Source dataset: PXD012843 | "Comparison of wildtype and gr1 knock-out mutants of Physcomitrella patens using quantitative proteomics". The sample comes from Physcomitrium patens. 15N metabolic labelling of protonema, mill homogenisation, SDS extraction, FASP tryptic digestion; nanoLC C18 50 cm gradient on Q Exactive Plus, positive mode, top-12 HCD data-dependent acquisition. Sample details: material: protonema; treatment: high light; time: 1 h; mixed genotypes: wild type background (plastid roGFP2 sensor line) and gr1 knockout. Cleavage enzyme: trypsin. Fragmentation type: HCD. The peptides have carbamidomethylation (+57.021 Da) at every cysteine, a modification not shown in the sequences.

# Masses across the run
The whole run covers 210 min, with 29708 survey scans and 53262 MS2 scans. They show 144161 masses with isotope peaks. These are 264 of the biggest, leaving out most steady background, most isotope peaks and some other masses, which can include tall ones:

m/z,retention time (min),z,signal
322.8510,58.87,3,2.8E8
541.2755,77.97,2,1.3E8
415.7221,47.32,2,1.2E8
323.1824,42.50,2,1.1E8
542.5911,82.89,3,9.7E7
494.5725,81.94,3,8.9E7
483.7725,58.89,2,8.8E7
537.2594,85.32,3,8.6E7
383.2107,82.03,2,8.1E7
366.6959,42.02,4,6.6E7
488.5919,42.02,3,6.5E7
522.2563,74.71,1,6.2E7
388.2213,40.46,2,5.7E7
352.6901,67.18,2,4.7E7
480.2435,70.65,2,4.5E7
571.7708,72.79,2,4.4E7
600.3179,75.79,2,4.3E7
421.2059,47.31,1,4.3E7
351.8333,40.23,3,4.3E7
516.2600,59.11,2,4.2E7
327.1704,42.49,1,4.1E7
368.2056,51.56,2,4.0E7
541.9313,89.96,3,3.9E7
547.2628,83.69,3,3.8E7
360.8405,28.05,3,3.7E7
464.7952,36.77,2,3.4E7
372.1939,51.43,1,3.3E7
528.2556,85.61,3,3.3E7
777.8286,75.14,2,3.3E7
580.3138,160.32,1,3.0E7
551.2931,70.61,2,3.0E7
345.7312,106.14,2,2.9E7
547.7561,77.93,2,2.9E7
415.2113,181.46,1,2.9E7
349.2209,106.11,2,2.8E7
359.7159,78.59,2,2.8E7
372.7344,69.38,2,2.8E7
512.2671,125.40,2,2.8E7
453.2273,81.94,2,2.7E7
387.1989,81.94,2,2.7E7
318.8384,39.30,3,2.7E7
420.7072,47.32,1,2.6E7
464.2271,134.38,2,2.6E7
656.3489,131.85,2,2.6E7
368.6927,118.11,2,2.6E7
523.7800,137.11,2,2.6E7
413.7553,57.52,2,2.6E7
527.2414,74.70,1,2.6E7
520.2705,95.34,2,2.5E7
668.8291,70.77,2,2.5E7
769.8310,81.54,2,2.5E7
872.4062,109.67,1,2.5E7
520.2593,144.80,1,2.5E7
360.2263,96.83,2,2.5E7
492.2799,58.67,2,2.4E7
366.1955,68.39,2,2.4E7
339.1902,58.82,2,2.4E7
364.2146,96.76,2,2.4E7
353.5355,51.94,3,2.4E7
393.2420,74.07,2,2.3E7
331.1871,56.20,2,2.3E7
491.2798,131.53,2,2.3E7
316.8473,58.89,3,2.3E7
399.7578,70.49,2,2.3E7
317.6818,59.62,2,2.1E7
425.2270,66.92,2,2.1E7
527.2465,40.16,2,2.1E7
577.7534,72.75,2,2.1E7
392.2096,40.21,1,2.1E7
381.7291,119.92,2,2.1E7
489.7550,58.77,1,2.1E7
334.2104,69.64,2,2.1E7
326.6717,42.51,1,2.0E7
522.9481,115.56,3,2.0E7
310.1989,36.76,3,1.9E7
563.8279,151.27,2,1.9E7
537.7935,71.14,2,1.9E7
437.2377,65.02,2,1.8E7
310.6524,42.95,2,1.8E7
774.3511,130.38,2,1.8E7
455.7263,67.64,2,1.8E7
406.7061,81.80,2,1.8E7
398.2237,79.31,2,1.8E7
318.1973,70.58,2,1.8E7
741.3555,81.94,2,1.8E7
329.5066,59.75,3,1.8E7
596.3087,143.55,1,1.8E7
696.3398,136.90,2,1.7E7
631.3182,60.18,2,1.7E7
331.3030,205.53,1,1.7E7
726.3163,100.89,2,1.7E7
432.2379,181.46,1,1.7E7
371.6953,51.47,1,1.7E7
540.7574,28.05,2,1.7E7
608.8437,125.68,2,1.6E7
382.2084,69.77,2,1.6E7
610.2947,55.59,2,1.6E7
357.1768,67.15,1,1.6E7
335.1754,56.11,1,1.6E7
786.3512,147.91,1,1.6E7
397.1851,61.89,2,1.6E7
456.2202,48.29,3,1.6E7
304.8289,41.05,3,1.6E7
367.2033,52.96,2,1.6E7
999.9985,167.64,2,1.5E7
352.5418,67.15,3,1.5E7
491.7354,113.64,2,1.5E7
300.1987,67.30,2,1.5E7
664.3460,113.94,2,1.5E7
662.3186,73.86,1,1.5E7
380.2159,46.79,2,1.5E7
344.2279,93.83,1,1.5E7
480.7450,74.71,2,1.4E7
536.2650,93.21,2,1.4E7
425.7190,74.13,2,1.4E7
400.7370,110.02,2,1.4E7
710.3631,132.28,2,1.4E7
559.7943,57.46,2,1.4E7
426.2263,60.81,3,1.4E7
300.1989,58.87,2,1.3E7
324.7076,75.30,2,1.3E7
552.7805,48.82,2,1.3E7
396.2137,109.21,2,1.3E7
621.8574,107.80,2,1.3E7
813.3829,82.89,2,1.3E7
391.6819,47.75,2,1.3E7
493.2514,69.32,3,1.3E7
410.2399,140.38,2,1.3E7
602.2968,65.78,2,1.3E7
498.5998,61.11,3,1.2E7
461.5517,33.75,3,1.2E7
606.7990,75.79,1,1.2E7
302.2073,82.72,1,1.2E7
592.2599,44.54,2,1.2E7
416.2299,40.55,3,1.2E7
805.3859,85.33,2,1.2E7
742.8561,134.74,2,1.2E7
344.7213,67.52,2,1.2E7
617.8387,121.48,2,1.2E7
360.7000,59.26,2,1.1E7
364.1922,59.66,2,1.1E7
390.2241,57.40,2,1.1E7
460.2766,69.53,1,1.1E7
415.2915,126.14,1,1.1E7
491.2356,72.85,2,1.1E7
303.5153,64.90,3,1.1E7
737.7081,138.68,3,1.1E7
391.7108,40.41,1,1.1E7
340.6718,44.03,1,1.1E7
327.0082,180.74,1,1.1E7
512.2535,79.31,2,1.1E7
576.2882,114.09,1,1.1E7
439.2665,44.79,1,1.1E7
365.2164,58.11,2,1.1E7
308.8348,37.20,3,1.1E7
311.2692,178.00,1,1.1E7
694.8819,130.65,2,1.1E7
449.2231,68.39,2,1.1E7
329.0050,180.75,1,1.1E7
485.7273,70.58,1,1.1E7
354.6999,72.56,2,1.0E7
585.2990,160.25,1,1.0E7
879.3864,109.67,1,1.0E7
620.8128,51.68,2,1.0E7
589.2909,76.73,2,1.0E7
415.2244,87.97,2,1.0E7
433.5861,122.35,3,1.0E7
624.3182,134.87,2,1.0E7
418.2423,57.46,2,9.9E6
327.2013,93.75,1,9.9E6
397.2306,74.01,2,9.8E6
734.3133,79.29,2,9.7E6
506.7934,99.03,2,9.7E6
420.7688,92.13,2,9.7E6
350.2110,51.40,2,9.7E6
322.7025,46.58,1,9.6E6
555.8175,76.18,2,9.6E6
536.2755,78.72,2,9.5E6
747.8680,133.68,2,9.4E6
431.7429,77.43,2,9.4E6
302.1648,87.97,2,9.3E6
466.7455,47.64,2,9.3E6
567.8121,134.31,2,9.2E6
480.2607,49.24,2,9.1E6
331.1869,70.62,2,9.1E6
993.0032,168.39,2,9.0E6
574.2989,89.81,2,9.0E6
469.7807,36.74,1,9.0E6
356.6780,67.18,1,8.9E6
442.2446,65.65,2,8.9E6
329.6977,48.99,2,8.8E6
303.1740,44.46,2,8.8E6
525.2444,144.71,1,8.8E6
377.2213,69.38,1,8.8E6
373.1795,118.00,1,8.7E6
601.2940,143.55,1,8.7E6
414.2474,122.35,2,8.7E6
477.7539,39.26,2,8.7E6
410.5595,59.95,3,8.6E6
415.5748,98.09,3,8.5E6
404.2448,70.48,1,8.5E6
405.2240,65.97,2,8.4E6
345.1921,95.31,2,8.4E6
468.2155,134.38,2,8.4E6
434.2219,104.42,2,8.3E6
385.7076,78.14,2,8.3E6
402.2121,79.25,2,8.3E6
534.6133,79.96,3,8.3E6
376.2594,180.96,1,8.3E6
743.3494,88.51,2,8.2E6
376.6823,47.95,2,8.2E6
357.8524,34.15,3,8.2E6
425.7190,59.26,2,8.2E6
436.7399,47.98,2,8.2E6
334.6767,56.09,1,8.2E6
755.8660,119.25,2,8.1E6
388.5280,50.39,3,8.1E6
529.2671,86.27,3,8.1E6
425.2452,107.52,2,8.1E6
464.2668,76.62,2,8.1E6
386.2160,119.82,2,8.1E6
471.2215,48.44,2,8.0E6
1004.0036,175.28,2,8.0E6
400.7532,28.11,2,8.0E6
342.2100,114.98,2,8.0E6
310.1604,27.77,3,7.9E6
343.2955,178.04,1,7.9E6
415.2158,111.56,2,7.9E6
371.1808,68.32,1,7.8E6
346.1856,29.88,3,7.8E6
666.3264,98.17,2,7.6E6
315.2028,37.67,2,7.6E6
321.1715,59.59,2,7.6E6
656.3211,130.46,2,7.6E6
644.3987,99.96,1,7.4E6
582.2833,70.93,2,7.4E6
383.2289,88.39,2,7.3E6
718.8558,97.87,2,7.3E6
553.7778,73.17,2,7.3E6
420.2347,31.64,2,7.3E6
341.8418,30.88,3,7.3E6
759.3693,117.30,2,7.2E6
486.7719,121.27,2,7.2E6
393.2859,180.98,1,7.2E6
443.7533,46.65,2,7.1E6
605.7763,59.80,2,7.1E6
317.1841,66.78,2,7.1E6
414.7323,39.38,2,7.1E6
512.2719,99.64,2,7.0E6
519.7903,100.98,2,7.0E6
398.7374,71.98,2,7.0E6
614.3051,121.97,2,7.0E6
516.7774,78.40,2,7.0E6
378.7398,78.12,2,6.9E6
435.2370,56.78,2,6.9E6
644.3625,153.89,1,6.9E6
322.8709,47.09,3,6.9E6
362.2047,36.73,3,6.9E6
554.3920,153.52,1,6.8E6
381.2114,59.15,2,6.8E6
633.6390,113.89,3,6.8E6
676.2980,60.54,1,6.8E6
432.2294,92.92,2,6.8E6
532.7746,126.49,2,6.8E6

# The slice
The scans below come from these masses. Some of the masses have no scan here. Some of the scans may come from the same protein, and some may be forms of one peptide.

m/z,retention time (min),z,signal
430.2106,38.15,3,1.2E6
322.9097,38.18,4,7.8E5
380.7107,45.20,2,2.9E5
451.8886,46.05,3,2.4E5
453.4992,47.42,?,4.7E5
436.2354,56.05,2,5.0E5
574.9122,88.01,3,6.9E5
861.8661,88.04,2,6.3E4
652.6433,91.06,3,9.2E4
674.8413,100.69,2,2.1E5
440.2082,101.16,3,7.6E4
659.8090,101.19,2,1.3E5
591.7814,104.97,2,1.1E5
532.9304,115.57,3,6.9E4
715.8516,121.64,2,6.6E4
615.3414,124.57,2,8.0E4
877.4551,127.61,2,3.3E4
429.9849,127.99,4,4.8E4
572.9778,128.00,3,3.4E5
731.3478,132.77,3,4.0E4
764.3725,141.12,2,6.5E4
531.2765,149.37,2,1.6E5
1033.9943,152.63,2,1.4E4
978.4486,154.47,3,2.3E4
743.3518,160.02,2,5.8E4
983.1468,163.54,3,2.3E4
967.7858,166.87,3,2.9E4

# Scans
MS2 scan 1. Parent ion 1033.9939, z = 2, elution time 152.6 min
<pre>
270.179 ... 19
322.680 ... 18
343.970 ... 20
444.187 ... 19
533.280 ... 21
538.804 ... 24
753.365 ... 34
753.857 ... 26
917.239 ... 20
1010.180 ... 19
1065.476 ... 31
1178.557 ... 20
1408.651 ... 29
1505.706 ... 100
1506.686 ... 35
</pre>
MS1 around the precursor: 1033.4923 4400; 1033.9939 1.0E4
Annotation: 1065.48 [y9], 1178.56 [y10], 1408.65 [y12], 1505.71 [y13], 753.37 [y13^2+]
Top hit: VGSGPYPTELFGEEGEELR picked at isotope +1
P(correct): 60%

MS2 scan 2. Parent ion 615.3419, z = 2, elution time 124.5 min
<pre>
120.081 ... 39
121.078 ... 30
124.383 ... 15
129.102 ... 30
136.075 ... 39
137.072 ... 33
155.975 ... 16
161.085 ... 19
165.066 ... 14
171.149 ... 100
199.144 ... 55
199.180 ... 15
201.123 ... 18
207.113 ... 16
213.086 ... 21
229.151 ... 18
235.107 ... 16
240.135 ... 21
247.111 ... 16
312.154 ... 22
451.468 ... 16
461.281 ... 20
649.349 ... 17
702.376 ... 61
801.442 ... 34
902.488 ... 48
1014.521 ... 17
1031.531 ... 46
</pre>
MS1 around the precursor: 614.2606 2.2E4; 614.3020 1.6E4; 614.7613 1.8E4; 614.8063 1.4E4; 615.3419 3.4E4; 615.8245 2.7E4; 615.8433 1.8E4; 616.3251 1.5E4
Annotation: 702.38 [y6], 801.44 [y7], 902.49 [y8], 1031.53 [y9], 199.14 [b2], 171.15 [a2], 201.12 [TV internal]
Top hit: VVETVVEELGR
P(correct): 90%

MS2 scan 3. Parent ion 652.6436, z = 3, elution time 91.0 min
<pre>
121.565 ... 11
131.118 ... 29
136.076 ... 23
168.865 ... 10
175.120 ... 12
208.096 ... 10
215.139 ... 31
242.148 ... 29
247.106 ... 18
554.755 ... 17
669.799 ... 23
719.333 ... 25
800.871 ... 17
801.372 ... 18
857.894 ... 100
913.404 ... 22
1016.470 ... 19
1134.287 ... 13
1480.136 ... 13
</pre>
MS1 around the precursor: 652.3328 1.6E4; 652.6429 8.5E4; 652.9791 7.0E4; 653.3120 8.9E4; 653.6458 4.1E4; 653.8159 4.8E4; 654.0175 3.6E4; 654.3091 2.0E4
Annotation: 175.12 [y1], 554.76 [y9^2+], 669.80 [y11^2+], 719.33 [y12^2+], 800.87 [y13^2+], 857.89 [y14^2+], 242.15 [b2], 913.40 [y15-NH3^2+], 136.08 [Imm-Y], 801.37 [y13^2+ M+1]
Top hit: LQNYVTESEREEMTAR
P(correct): 90%

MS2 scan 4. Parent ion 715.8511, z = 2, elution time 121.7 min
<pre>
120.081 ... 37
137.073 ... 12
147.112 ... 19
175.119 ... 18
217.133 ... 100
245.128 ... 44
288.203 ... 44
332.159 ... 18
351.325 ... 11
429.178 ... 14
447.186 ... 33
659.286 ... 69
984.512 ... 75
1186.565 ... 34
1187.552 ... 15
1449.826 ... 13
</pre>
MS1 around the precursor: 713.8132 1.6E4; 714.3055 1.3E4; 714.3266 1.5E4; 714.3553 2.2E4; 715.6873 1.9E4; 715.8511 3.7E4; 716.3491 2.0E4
Annotation: 175.12 [y1], 288.20 [y2], 984.51 [y8], 1186.57 [y10], 245.13 [b2], 332.16 [b3], 447.19 [b4], 429.18 [b4-H2O], 217.13 [a2], 120.08 [Imm-F]
Top hit: PFSDPELQNDLR
P(correct): 90%

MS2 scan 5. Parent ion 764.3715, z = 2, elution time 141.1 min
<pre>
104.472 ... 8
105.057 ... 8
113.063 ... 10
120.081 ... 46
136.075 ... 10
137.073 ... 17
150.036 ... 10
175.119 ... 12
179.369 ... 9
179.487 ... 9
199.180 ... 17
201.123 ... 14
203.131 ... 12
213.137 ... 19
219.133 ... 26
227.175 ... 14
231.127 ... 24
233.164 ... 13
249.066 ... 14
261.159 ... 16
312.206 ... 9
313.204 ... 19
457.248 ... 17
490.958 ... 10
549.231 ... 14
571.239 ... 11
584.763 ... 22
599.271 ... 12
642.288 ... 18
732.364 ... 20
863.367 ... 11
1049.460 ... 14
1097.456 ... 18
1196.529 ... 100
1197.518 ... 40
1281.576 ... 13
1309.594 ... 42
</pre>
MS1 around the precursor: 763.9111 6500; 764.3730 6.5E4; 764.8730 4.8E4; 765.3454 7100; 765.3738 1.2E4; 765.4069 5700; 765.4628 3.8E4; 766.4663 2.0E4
Annotation: 219.13 [y2], 732.36 [y7], 261.16 [b2], 642.29 [b5], 1097.46 [b10], 549.23 [b10^2+], 1196.53 [b11], 1309.59 [b12], 201.12 [y2-H2O], 233.16 [a2], 199.18 [LL-CO internal], 227.18 [LL internal], 120.08 [Imm-F]
Top hit: FLEDHPGGDEVLLS
P(correct): 90%

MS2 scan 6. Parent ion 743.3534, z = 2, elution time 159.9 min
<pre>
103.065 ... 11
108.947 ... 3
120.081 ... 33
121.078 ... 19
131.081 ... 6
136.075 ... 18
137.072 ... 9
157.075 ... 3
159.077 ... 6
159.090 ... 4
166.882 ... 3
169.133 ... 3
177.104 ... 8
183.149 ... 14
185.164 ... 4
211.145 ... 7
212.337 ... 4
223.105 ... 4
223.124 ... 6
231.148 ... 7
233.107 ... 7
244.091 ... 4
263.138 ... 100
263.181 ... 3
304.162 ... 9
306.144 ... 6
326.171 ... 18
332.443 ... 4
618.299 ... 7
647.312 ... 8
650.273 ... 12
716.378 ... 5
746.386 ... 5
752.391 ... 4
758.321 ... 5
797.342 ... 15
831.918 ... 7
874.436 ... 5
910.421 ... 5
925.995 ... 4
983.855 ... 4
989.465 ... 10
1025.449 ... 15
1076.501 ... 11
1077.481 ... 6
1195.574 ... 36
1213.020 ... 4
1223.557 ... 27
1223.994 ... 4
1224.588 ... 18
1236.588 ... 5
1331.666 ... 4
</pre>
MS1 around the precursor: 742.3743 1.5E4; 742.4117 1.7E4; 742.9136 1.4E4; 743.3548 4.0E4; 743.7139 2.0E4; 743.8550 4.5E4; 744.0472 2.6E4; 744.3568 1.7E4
Annotation: 263.14 [y2], 647.31 [b5], 746.39 [b6], 874.44 [b7], 989.47 [b8], 1076.50 [b9], 1223.56 [b10], 1195.57 [a10], 120.08 [Imm-F]
Top hit: VRDFEVQDSFPF
P(correct): 99%

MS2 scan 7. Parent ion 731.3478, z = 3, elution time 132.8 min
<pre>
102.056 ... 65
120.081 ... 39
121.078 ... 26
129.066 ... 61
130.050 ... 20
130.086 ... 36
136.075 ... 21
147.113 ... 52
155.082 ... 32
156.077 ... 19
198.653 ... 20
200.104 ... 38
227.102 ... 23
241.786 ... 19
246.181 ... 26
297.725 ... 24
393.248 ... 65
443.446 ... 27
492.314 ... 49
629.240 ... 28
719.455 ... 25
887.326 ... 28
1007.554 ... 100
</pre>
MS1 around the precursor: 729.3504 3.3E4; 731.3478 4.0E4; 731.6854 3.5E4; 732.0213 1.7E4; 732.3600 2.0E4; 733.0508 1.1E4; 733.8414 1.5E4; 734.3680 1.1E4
Annotation: 147.11 [y1], 246.18 [y2], 393.25 [y3], 492.31 [y4], 719.46 [y6], 1007.55 [y9], 129.07 [b2], 200.10 [b3], 130.09 [y1-NH3], 227.10 [PE internal], 629.24 [PETDGE internal], 102.06 [Imm-E], 120.08 [Imm-F]
Top hit: GAAPETDGEEEVSSNNIVFVK
P(correct): 90%

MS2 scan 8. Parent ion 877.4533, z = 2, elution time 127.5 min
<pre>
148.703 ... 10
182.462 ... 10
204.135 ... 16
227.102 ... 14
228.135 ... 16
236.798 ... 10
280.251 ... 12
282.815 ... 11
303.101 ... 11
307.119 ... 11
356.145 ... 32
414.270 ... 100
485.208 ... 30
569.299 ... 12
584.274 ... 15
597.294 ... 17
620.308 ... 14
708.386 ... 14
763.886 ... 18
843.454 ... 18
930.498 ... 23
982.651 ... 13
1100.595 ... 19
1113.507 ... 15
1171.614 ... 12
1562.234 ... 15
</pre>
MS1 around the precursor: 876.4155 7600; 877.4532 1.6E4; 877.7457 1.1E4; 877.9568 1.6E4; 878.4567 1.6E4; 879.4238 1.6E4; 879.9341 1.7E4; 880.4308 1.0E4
Annotation: 204.14 [y2], 414.27 [y4], 843.45 [y9], 930.50 [y10], 1100.60 [y12], 1171.61 [y13], 763.89 [y16^2+], 228.14 [b2], 227.10 [PE internal], 356.15 [PEE internal]
Top hit: LNPEEAGISSGDAVPLGK
P(correct): 90%

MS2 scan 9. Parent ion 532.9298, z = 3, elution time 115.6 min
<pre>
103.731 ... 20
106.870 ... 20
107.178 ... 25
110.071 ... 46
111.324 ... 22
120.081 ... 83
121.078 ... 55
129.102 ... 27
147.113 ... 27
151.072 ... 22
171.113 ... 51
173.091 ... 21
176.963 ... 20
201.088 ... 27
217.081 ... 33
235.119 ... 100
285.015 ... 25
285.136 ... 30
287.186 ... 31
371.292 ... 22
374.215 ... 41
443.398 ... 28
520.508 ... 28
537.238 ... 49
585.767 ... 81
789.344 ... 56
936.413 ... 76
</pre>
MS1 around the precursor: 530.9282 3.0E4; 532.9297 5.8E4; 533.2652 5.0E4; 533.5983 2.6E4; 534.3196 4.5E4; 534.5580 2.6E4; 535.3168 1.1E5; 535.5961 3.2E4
Annotation: 374.22 [y4], 789.34 [y9], 936.41 [y10], 537.24 [y11^2+], 585.77 [y12^2+], 201.09 [b2], 173.09 [a2], 235.12 [PH internal], 285.14 [HF internal], 110.07 [Imm-H], 120.08 [Imm-F]
Top hit: EALLPHFGAGDDAGAR
P(correct): 90%

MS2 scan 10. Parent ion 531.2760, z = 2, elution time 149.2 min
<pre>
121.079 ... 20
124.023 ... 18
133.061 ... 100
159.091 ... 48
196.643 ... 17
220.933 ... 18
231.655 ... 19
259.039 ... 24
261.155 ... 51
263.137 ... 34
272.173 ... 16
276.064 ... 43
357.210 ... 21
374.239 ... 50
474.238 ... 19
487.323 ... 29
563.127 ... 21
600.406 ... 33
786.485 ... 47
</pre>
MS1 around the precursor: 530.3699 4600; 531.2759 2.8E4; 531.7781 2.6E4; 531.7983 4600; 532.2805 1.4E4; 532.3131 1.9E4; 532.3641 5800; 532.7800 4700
Annotation: 261.16 [y3], 374.24 [y4], 487.32 [y5], 600.41 [y6], 786.49 [y7], 276.06 [b2], 357.21 [y4-NH3], 159.09 [Imm-W]
Top hit: DCWLIIGGK
P(correct): 99%

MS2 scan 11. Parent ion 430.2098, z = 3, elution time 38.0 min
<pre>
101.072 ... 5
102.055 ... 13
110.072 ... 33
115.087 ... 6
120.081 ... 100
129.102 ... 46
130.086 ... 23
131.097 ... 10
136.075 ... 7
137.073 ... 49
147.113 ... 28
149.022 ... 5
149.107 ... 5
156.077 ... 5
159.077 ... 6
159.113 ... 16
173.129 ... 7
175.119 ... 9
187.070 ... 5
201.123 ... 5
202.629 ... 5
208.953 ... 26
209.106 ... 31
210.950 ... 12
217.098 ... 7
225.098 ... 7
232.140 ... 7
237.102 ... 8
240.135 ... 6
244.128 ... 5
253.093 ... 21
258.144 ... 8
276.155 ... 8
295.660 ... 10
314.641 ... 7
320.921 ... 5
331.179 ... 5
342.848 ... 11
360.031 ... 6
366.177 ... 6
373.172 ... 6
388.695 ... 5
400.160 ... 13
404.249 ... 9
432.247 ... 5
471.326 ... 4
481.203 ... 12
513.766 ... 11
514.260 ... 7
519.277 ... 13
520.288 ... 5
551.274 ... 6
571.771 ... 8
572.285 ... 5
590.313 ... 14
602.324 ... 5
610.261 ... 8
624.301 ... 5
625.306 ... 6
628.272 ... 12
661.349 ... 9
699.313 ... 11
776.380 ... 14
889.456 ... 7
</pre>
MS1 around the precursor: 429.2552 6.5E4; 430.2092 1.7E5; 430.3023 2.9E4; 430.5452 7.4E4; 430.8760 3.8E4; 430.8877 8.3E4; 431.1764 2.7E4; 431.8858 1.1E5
Annotation: 147.11 [y1], 276.16 [y2], 404.25 [y3], 202.63 [y3^2+], 519.28 [y4], 590.31 [y5], 295.66 [y5^2+], 661.35 [y6], 331.18 [y6^2+], 776.38 [y7], 388.70 [y7^2+], 889.46 [y8], 513.77 [y9^2+], 342.85 [y9^3+], 400.16 [b3], 628.27 [b5], 314.64 [b5^2+], 699.31 [b6], 571.77 [b10^2+], 129.10 [y1-H2O], 130.09 [y1-NH3], 258.14 [y2-H2O], 610.26 [b5-H2O], 159.08 [DA-CO internal], 187.07 [DA internal], 225.10 [DH-CO internal], 244.13 [DK internal], 253.09 [DH internal], 366.18 [DHI internal], 373.17 [DKE internal], 481.20 [DHID internal], 102.06 [Imm-E], 110.07 [Imm-H], 120.08 [Imm-F]
Top hit: FDHIDAADKEK
P(correct): 99%

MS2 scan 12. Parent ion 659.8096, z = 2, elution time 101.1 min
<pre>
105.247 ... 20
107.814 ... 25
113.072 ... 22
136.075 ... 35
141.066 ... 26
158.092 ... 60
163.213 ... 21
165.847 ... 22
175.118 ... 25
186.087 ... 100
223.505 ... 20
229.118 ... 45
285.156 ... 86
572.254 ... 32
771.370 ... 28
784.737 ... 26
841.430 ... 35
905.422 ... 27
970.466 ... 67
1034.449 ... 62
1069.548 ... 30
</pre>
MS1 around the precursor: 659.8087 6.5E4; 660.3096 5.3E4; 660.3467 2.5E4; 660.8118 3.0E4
Annotation: 175.12 [y1], 572.25 [y4], 905.42 [y7], 1034.45 [y8], 186.09 [b2], 285.16 [b3], 970.47 [y8-CH4SO], 158.09 [a2], 229.12 [VE internal], 136.08 [Imm-Y]
Top hit: NAVEAYVYSM(+15.99)R
P(correct): 99%

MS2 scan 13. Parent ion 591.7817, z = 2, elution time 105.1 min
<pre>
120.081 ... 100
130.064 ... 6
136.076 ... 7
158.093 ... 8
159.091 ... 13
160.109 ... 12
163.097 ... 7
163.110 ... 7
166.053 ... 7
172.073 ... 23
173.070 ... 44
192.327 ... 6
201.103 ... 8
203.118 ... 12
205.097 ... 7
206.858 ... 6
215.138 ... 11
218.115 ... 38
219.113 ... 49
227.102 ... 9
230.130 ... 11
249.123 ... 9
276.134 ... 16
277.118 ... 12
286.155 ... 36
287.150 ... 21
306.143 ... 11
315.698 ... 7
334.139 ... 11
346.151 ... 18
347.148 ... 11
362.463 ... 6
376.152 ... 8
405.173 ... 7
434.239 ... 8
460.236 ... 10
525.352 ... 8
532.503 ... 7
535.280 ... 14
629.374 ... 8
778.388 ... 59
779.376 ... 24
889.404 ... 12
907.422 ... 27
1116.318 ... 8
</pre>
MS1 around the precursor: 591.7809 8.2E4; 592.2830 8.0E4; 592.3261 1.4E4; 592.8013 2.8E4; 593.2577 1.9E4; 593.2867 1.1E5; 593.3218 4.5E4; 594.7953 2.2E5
Annotation: 434.24 [y4], 535.28 [y5], 778.39 [y7], 907.42 [y8], 276.13 [b3], 405.17 [b4], 158.09 [y1-NH3], 889.40 [y8-H2O], 334.14 [GFE internal], 120.08 [Imm-F], 159.09 [Imm-W]
Top hit: AGFEWGTTTGR
P(correct): 75%

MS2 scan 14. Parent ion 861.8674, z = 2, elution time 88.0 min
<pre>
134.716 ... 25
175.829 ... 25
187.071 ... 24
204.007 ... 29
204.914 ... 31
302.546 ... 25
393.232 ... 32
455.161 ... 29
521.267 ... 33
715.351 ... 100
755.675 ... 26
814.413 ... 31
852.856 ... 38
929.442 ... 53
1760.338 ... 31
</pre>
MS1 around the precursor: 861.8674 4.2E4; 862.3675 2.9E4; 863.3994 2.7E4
Annotation: 521.27 [y5], 715.35 [y7], 814.41 [y8], 929.44 [y9], 187.07 [b2], 852.86 [precursor-H2O^2+]
Top hit: DATDDFEDVGHSTSAR
P(correct): 90%

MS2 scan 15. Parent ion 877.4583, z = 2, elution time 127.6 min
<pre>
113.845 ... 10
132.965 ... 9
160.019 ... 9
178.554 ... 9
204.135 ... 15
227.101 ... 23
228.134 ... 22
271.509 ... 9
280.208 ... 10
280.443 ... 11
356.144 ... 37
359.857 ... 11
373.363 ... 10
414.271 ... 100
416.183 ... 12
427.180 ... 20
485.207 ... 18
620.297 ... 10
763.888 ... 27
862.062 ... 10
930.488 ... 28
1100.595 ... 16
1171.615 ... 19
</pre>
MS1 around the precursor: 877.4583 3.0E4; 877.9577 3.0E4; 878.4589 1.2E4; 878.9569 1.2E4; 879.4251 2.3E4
Same precursor as scan 8 and at about the same time. Shared peaks include scan 8's b2, y2, y4, y10, y12 and y16^2+.
Annotation: 204.14 [y2], 414.27 [y4], 930.49 [y10], 1100.60 [y12], 763.89 [y16^2+], 228.13 [b2], 227.10 [PE internal], 356.14 [PEE internal], 427.18 [PEEA internal]
Top hit: LNPEEAGISSGDAVPLGK
P(correct): 90%

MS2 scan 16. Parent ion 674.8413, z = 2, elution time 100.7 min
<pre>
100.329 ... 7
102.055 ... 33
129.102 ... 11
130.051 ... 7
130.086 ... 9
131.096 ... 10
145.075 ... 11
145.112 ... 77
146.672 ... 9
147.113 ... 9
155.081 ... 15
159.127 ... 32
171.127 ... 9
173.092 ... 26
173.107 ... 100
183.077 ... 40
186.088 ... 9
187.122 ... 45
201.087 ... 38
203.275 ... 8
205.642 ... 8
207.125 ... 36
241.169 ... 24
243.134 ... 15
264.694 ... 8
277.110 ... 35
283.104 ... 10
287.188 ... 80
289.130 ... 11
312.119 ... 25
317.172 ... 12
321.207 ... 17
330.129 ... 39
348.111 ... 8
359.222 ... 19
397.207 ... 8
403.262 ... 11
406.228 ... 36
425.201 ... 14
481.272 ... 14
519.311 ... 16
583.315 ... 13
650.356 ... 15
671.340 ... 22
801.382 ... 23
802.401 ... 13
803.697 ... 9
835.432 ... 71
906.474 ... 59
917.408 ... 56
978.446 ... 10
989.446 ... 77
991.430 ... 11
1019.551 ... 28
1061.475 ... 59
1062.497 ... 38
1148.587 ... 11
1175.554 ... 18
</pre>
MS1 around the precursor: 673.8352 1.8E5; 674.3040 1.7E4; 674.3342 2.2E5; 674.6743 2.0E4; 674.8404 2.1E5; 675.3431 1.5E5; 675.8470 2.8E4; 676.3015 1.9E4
Annotation: 147.11 [y1], 406.23 [y4], 519.31 [y5], 650.36 [y6], 835.43 [y8], 906.47 [y9], 1019.55 [y10], 1148.59 [y11], 201.09 [b2], 330.13 [b3], 129.10 [y1-H2O], 130.09 [y1-NH3], 317.17 [y6-NH3^2+], 183.08 [b2-H2O], 312.12 [b3-H2O], 425.20 [b4-H2O], 102.06 [a1], 173.09 [a2]
Top hit: EAELAGQMIGTTK
P(correct): 99%

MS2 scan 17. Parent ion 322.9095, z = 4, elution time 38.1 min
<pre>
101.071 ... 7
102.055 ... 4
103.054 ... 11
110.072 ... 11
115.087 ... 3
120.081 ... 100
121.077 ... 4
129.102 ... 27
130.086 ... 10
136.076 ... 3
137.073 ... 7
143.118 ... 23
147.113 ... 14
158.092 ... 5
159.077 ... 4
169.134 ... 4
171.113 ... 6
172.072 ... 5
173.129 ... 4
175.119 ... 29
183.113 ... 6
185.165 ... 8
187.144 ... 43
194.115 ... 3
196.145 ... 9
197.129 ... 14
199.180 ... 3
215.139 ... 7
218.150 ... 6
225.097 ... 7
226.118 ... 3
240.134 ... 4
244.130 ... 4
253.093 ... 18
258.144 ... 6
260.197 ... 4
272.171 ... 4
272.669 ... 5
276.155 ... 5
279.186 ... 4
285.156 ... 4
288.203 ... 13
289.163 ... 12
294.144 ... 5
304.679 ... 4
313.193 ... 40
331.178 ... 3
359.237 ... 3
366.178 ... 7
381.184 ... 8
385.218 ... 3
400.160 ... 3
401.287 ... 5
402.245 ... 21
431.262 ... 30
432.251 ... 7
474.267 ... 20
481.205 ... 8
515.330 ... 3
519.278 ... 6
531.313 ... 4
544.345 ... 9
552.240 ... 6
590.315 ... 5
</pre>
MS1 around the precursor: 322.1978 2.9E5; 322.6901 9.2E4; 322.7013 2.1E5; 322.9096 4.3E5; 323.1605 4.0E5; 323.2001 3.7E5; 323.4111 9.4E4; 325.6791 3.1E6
The same neutral mass as scan 11, in a different charge state and at about the same time. Shared peaks include that scan's b3, y1, y2, y4, y5 and y6^2+.
Annotation: 147.11 [y1], 276.16 [y2], 519.28 [y4], 590.32 [y5], 331.18 [y6^2+], 381.18 [y10^3+], 400.16 [b3], 129.10 [y1-H2O], 130.09 [y1-NH3], 258.14 [y2-H2O], 194.12 [y3-NH3^2+], 366.18 [DHI internal], 481.21 [DHID internal], 102.06 [Imm-E], 110.07 [Imm-H], 120.08 [Imm-F]
Top hit: FDHIDAADKEK
P(correct): 99%

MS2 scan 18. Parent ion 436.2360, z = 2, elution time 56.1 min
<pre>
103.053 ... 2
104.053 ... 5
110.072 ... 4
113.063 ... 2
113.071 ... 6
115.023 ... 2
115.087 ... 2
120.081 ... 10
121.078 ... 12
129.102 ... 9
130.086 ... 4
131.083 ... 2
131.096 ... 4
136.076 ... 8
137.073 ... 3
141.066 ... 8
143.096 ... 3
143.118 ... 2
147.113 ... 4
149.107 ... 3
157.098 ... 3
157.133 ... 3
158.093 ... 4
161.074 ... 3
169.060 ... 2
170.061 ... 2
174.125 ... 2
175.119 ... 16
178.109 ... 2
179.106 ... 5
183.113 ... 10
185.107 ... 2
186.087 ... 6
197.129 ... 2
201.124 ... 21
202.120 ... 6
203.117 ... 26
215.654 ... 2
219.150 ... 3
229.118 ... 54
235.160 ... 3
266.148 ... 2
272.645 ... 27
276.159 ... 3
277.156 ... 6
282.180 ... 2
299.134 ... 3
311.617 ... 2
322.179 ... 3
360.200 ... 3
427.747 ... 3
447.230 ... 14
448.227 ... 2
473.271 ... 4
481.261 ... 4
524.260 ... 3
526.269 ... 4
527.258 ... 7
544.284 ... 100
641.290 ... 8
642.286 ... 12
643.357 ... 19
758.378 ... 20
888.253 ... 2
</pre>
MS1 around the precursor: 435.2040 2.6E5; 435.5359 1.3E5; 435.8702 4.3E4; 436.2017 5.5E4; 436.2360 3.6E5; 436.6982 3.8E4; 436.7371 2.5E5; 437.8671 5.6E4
Annotation: 175.12 [y1], 360.20 [y3], 447.23 [y4], 544.28 [y5], 272.65 [y5^2+], 643.36 [y6], 322.18 [y6^2+], 758.38 [y7], 229.12 [b2], 158.09 [y1-NH3], 526.27 [y5-H2O], 527.26 [y5-NH3], 201.12 [a2], 186.09 [NA internal], 197.13 [VP internal], 299.13 [PSN internal]
Top hit: IDVPSNAR
P(correct): 99%

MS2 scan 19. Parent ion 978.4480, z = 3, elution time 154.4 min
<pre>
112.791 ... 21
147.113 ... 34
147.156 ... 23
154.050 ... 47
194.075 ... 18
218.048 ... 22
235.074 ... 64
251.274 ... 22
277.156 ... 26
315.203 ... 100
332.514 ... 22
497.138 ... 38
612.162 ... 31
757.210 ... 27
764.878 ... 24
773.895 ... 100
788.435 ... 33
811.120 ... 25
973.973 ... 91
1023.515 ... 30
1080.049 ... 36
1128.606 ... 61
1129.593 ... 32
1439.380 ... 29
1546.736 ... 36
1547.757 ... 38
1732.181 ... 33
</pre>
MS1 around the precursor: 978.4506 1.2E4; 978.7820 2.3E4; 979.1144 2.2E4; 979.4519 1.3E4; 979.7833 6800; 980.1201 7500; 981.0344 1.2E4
Annotation: 147.11 [y1], 315.20 [y3], 788.44 [y7], 1128.61 [y10], 773.90 [y14^2+], 973.97 [y18^2+], 1023.52 [y19^2+], 1080.05 [y20^2+], 235.07 [b2], 497.14 [b4], 612.16 [b5], 757.21 [b6-H2O], 277.16 [YL internal]
Top hit: SM(+15.99)M(+15.99)DDYLVGDIDPSSFPDKPTFQPAK
P(correct): 90%

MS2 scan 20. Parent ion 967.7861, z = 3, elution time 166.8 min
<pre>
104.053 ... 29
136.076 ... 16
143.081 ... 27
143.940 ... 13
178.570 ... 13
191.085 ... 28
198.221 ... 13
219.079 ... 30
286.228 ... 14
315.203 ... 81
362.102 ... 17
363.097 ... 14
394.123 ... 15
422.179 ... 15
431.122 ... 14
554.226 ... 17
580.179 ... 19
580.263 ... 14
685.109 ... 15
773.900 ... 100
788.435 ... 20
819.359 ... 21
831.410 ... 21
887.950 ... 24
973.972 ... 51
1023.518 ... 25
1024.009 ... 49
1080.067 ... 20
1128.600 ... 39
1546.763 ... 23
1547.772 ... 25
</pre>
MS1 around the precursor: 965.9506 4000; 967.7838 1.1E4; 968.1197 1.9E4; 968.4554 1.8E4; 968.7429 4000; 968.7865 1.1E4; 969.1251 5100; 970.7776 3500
Relative to scan 19, the neutral mass is about 31.99 Da lighter. Recurring here: scan 19's y3, y7, y10, y14^2+, y18^2+, y19^2+ and y20^2+. Shifted by that mass: scan 19's b5 to 580.18.
Annotation: 315.20 [y3], 788.44 [y7], 1128.60 [y10], 1546.76 [y14], 773.90 [y14^2+], 831.41 [y15^2+], 887.95 [y16^2+], 973.97 [y18^2+], 1023.52 [y19^2+], 1080.07 [y20^2+], 219.08 [b2], 580.18 [b5], 191.09 [a2], 362.10 [MDD internal], 394.12 [DDY internal], 104.05 [Imm-M], 136.08 [Imm-Y], 1547.77 [y14 M+1]
Top hit: SMMDDYLVGDIDPSSFPDKPTFQPAK
P(correct): 90%

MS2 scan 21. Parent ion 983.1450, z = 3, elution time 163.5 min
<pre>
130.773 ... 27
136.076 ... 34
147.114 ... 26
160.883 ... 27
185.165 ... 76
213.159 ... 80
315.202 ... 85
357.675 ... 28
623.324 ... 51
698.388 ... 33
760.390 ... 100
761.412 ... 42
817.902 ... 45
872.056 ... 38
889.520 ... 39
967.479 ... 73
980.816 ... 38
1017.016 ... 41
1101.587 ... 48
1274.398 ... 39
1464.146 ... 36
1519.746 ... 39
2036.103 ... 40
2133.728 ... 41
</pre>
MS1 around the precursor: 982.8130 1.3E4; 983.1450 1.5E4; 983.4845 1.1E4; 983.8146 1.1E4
Annotation: 147.11 [y1], 315.20 [y3], 761.41 [y7], 889.52 [y8], 1101.59 [y10], 760.39 [y14^2+], 817.90 [y15^2+], 967.48 [y18^2+], 1017.02 [y19^2+], 213.16 [b2], 185.17 [a2], 136.08 [Imm-Y]
Top hit: VLMDEYYVGEIDPSSFPDKPTFTPAK picked at isotope +1
P(correct): 90%

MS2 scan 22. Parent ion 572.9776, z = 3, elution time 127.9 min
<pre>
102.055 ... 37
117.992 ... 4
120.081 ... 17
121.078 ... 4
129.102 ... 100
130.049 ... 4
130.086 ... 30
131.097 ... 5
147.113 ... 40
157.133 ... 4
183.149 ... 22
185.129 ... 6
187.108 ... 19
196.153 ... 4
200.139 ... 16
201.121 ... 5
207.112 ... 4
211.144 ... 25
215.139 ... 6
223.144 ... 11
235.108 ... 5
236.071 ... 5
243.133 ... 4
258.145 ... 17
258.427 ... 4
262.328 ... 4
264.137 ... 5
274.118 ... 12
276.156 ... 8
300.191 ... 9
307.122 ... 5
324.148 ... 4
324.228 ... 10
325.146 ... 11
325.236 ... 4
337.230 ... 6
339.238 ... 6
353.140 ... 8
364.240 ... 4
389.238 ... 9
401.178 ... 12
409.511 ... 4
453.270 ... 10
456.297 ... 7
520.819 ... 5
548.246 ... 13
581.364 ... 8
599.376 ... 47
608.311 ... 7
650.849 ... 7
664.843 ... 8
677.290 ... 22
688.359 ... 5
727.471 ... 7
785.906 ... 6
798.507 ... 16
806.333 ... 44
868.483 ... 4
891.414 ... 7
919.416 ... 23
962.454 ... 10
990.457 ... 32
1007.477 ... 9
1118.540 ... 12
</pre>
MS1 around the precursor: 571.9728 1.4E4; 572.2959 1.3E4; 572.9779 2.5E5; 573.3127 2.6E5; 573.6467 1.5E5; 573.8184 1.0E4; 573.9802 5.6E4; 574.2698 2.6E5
Annotation: 147.11 [y1], 276.16 [y2], 389.24 [y3], 599.38 [y5], 300.19 [y5^2+], 727.47 [y6], 364.24 [y6^2+], 798.51 [y7], 456.30 [y8^2+], 520.82 [y9^2+], 401.18 [b3], 548.25 [b4], 677.29 [b5], 806.33 [b6], 919.42 [b7], 990.46 [b8], 1118.54 [b9], 608.31 [b10^2+], 664.84 [b11^2+], 785.91 [b13^2+], 129.10 [y1-H2O], 130.09 [y1-NH3], 258.15 [y2-H2O], 581.36 [y5-H2O], 891.41 [a7], 962.45 [a8], 157.13 [LA-CO internal], 183.15 [PI-CO internal], 185.13 [LA internal], 200.14 [AK internal], 211.14 [PI internal], 215.14 [EL-CO internal], 243.13 [EL internal], 324.23 [PIL internal], 339.24 [KPI internal], 453.27 [PILE internal], 102.06 [Imm-E], 120.08 [Imm-F]
Top hit: RDEFEELAKPILEK
P(correct): 99%

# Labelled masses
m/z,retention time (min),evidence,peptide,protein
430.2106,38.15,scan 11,FDHIDAADKEK,Heat shock 70 kDa protein 14 (A0A2K1IF74)
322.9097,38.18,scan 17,FDHIDAADKEK,Heat shock 70 kDa protein 14 (A0A2K1IF74)
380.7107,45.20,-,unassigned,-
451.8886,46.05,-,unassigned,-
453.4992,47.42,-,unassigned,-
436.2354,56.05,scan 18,IDVPSNAR,a variant or close relative of Heat shock 70 kDa protein 14 (A0A2K1IF74)
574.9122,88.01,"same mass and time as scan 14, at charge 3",DATDDFEDVGHSTSAR,Cytochrome b5 heme-binding domain-containing protein (A9SE60)
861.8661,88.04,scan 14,DATDDFEDVGHSTSAR,Cytochrome b5 heme-binding domain-containing protein (A9SE60)
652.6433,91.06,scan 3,LQNYVTESEREEMTAR,a variant or close relative of Heat shock 70 kDa protein 14 (A0A2K1IF74)
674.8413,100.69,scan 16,EAELAGQMIGTTK,PURA1 (or a close relative)
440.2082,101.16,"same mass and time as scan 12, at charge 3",NAVEAYVYSM(+15.99)R,Heat shock 70 kDa protein 14 (A0A2K1IF74)
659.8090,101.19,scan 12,NAVEAYVYSM(+15.99)R,Heat shock 70 kDa protein 14 (A0A2K1IF74)
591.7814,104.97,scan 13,AGFEWGTTTGR (uncertain),"PURA1 (or a close relative), if the peptide is right"
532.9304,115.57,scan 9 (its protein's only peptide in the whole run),EALLPHFGAGDDAGAR,Alpha/beta hydrolase fold-5 domain-containing protein (A0A2K1J208) (rests on one peptide)
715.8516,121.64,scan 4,PFSDPELQNDLR,a variant or close relative of Heat shock 70 kDa protein 14 (A0A2K1IF74)
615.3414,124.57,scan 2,VVETVVEELGR,"2,4-dienoyl-CoA reductase [(3E)-enoyl-CoA-producing] (A9S0U3)"
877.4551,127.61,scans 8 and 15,LNPEEAGISSGDAVPLGK,"2,4-dienoyl-CoA reductase [(3E)-enoyl-CoA-producing] (A9S0U3)"
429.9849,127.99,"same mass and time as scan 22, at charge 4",RDEFEELAKPILEK,Heat shock 70 kDa protein 14 (A0A2K1IF74)
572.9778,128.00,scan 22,RDEFEELAKPILEK,Heat shock 70 kDa protein 14 (A0A2K1IF74)
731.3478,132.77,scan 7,GAAPETDGEEEVSSNNIVFVK,Heat shock 70 kDa protein 14 (A0A2K1IF74)
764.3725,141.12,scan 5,FLEDHPGGDEVLLS,Cytochrome b5 heme-binding domain-containing protein (A9SE60)
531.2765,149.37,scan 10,DCWLIIGGK,Cytochrome b5 heme-binding domain-containing protein (A9SE60)
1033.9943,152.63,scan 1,VGSGPYPTELFGEEGEELR picked at isotope +1 (uncertain),"PURA1, if the peptide is right"
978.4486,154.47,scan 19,SM(+15.99)M(+15.99)DDYLVGDIDPSSFPDKPTFQPAK,Cytochrome b5 heme-binding domain-containing protein (A9SE60)
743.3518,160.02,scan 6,VRDFEVQDSFPF,Heat shock 70 kDa protein 14 (A0A2K1IF74)
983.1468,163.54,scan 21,VLMDEYYVGEIDPSSFPDKPTFTPAK picked at isotope +1,a variant or close relative of Cytochrome b5 heme-binding domain-containing protein (A9SE60)
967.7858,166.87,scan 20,SMMDDYLVGDIDPSSFPDKPTFQPAK,Cytochrome b5 heme-binding domain-containing protein (A9SE60)

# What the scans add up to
- Scans 2, 8 and 15: 2 peptides of 2,4-dienoyl-CoA reductase [(3E)-enoyl-CoA-producing] (LOC112272949, A9S0U3). These scans cover residues 81-91 and 213-230 of its 298 residues.
- Scans 3, 4, 6, 7, 11, 12, 17, 18 and 22: 8 peptides of Heat shock 70 kDa protein 14 (LOC112276629, A0A2K1IF74) or of its close relatives.
- Scans 5, 10, 14, 19, 20 and 21: 5 peptides of Cytochrome b5 heme-binding domain-containing protein (LOC112291498, A9SE60) or of its close relatives.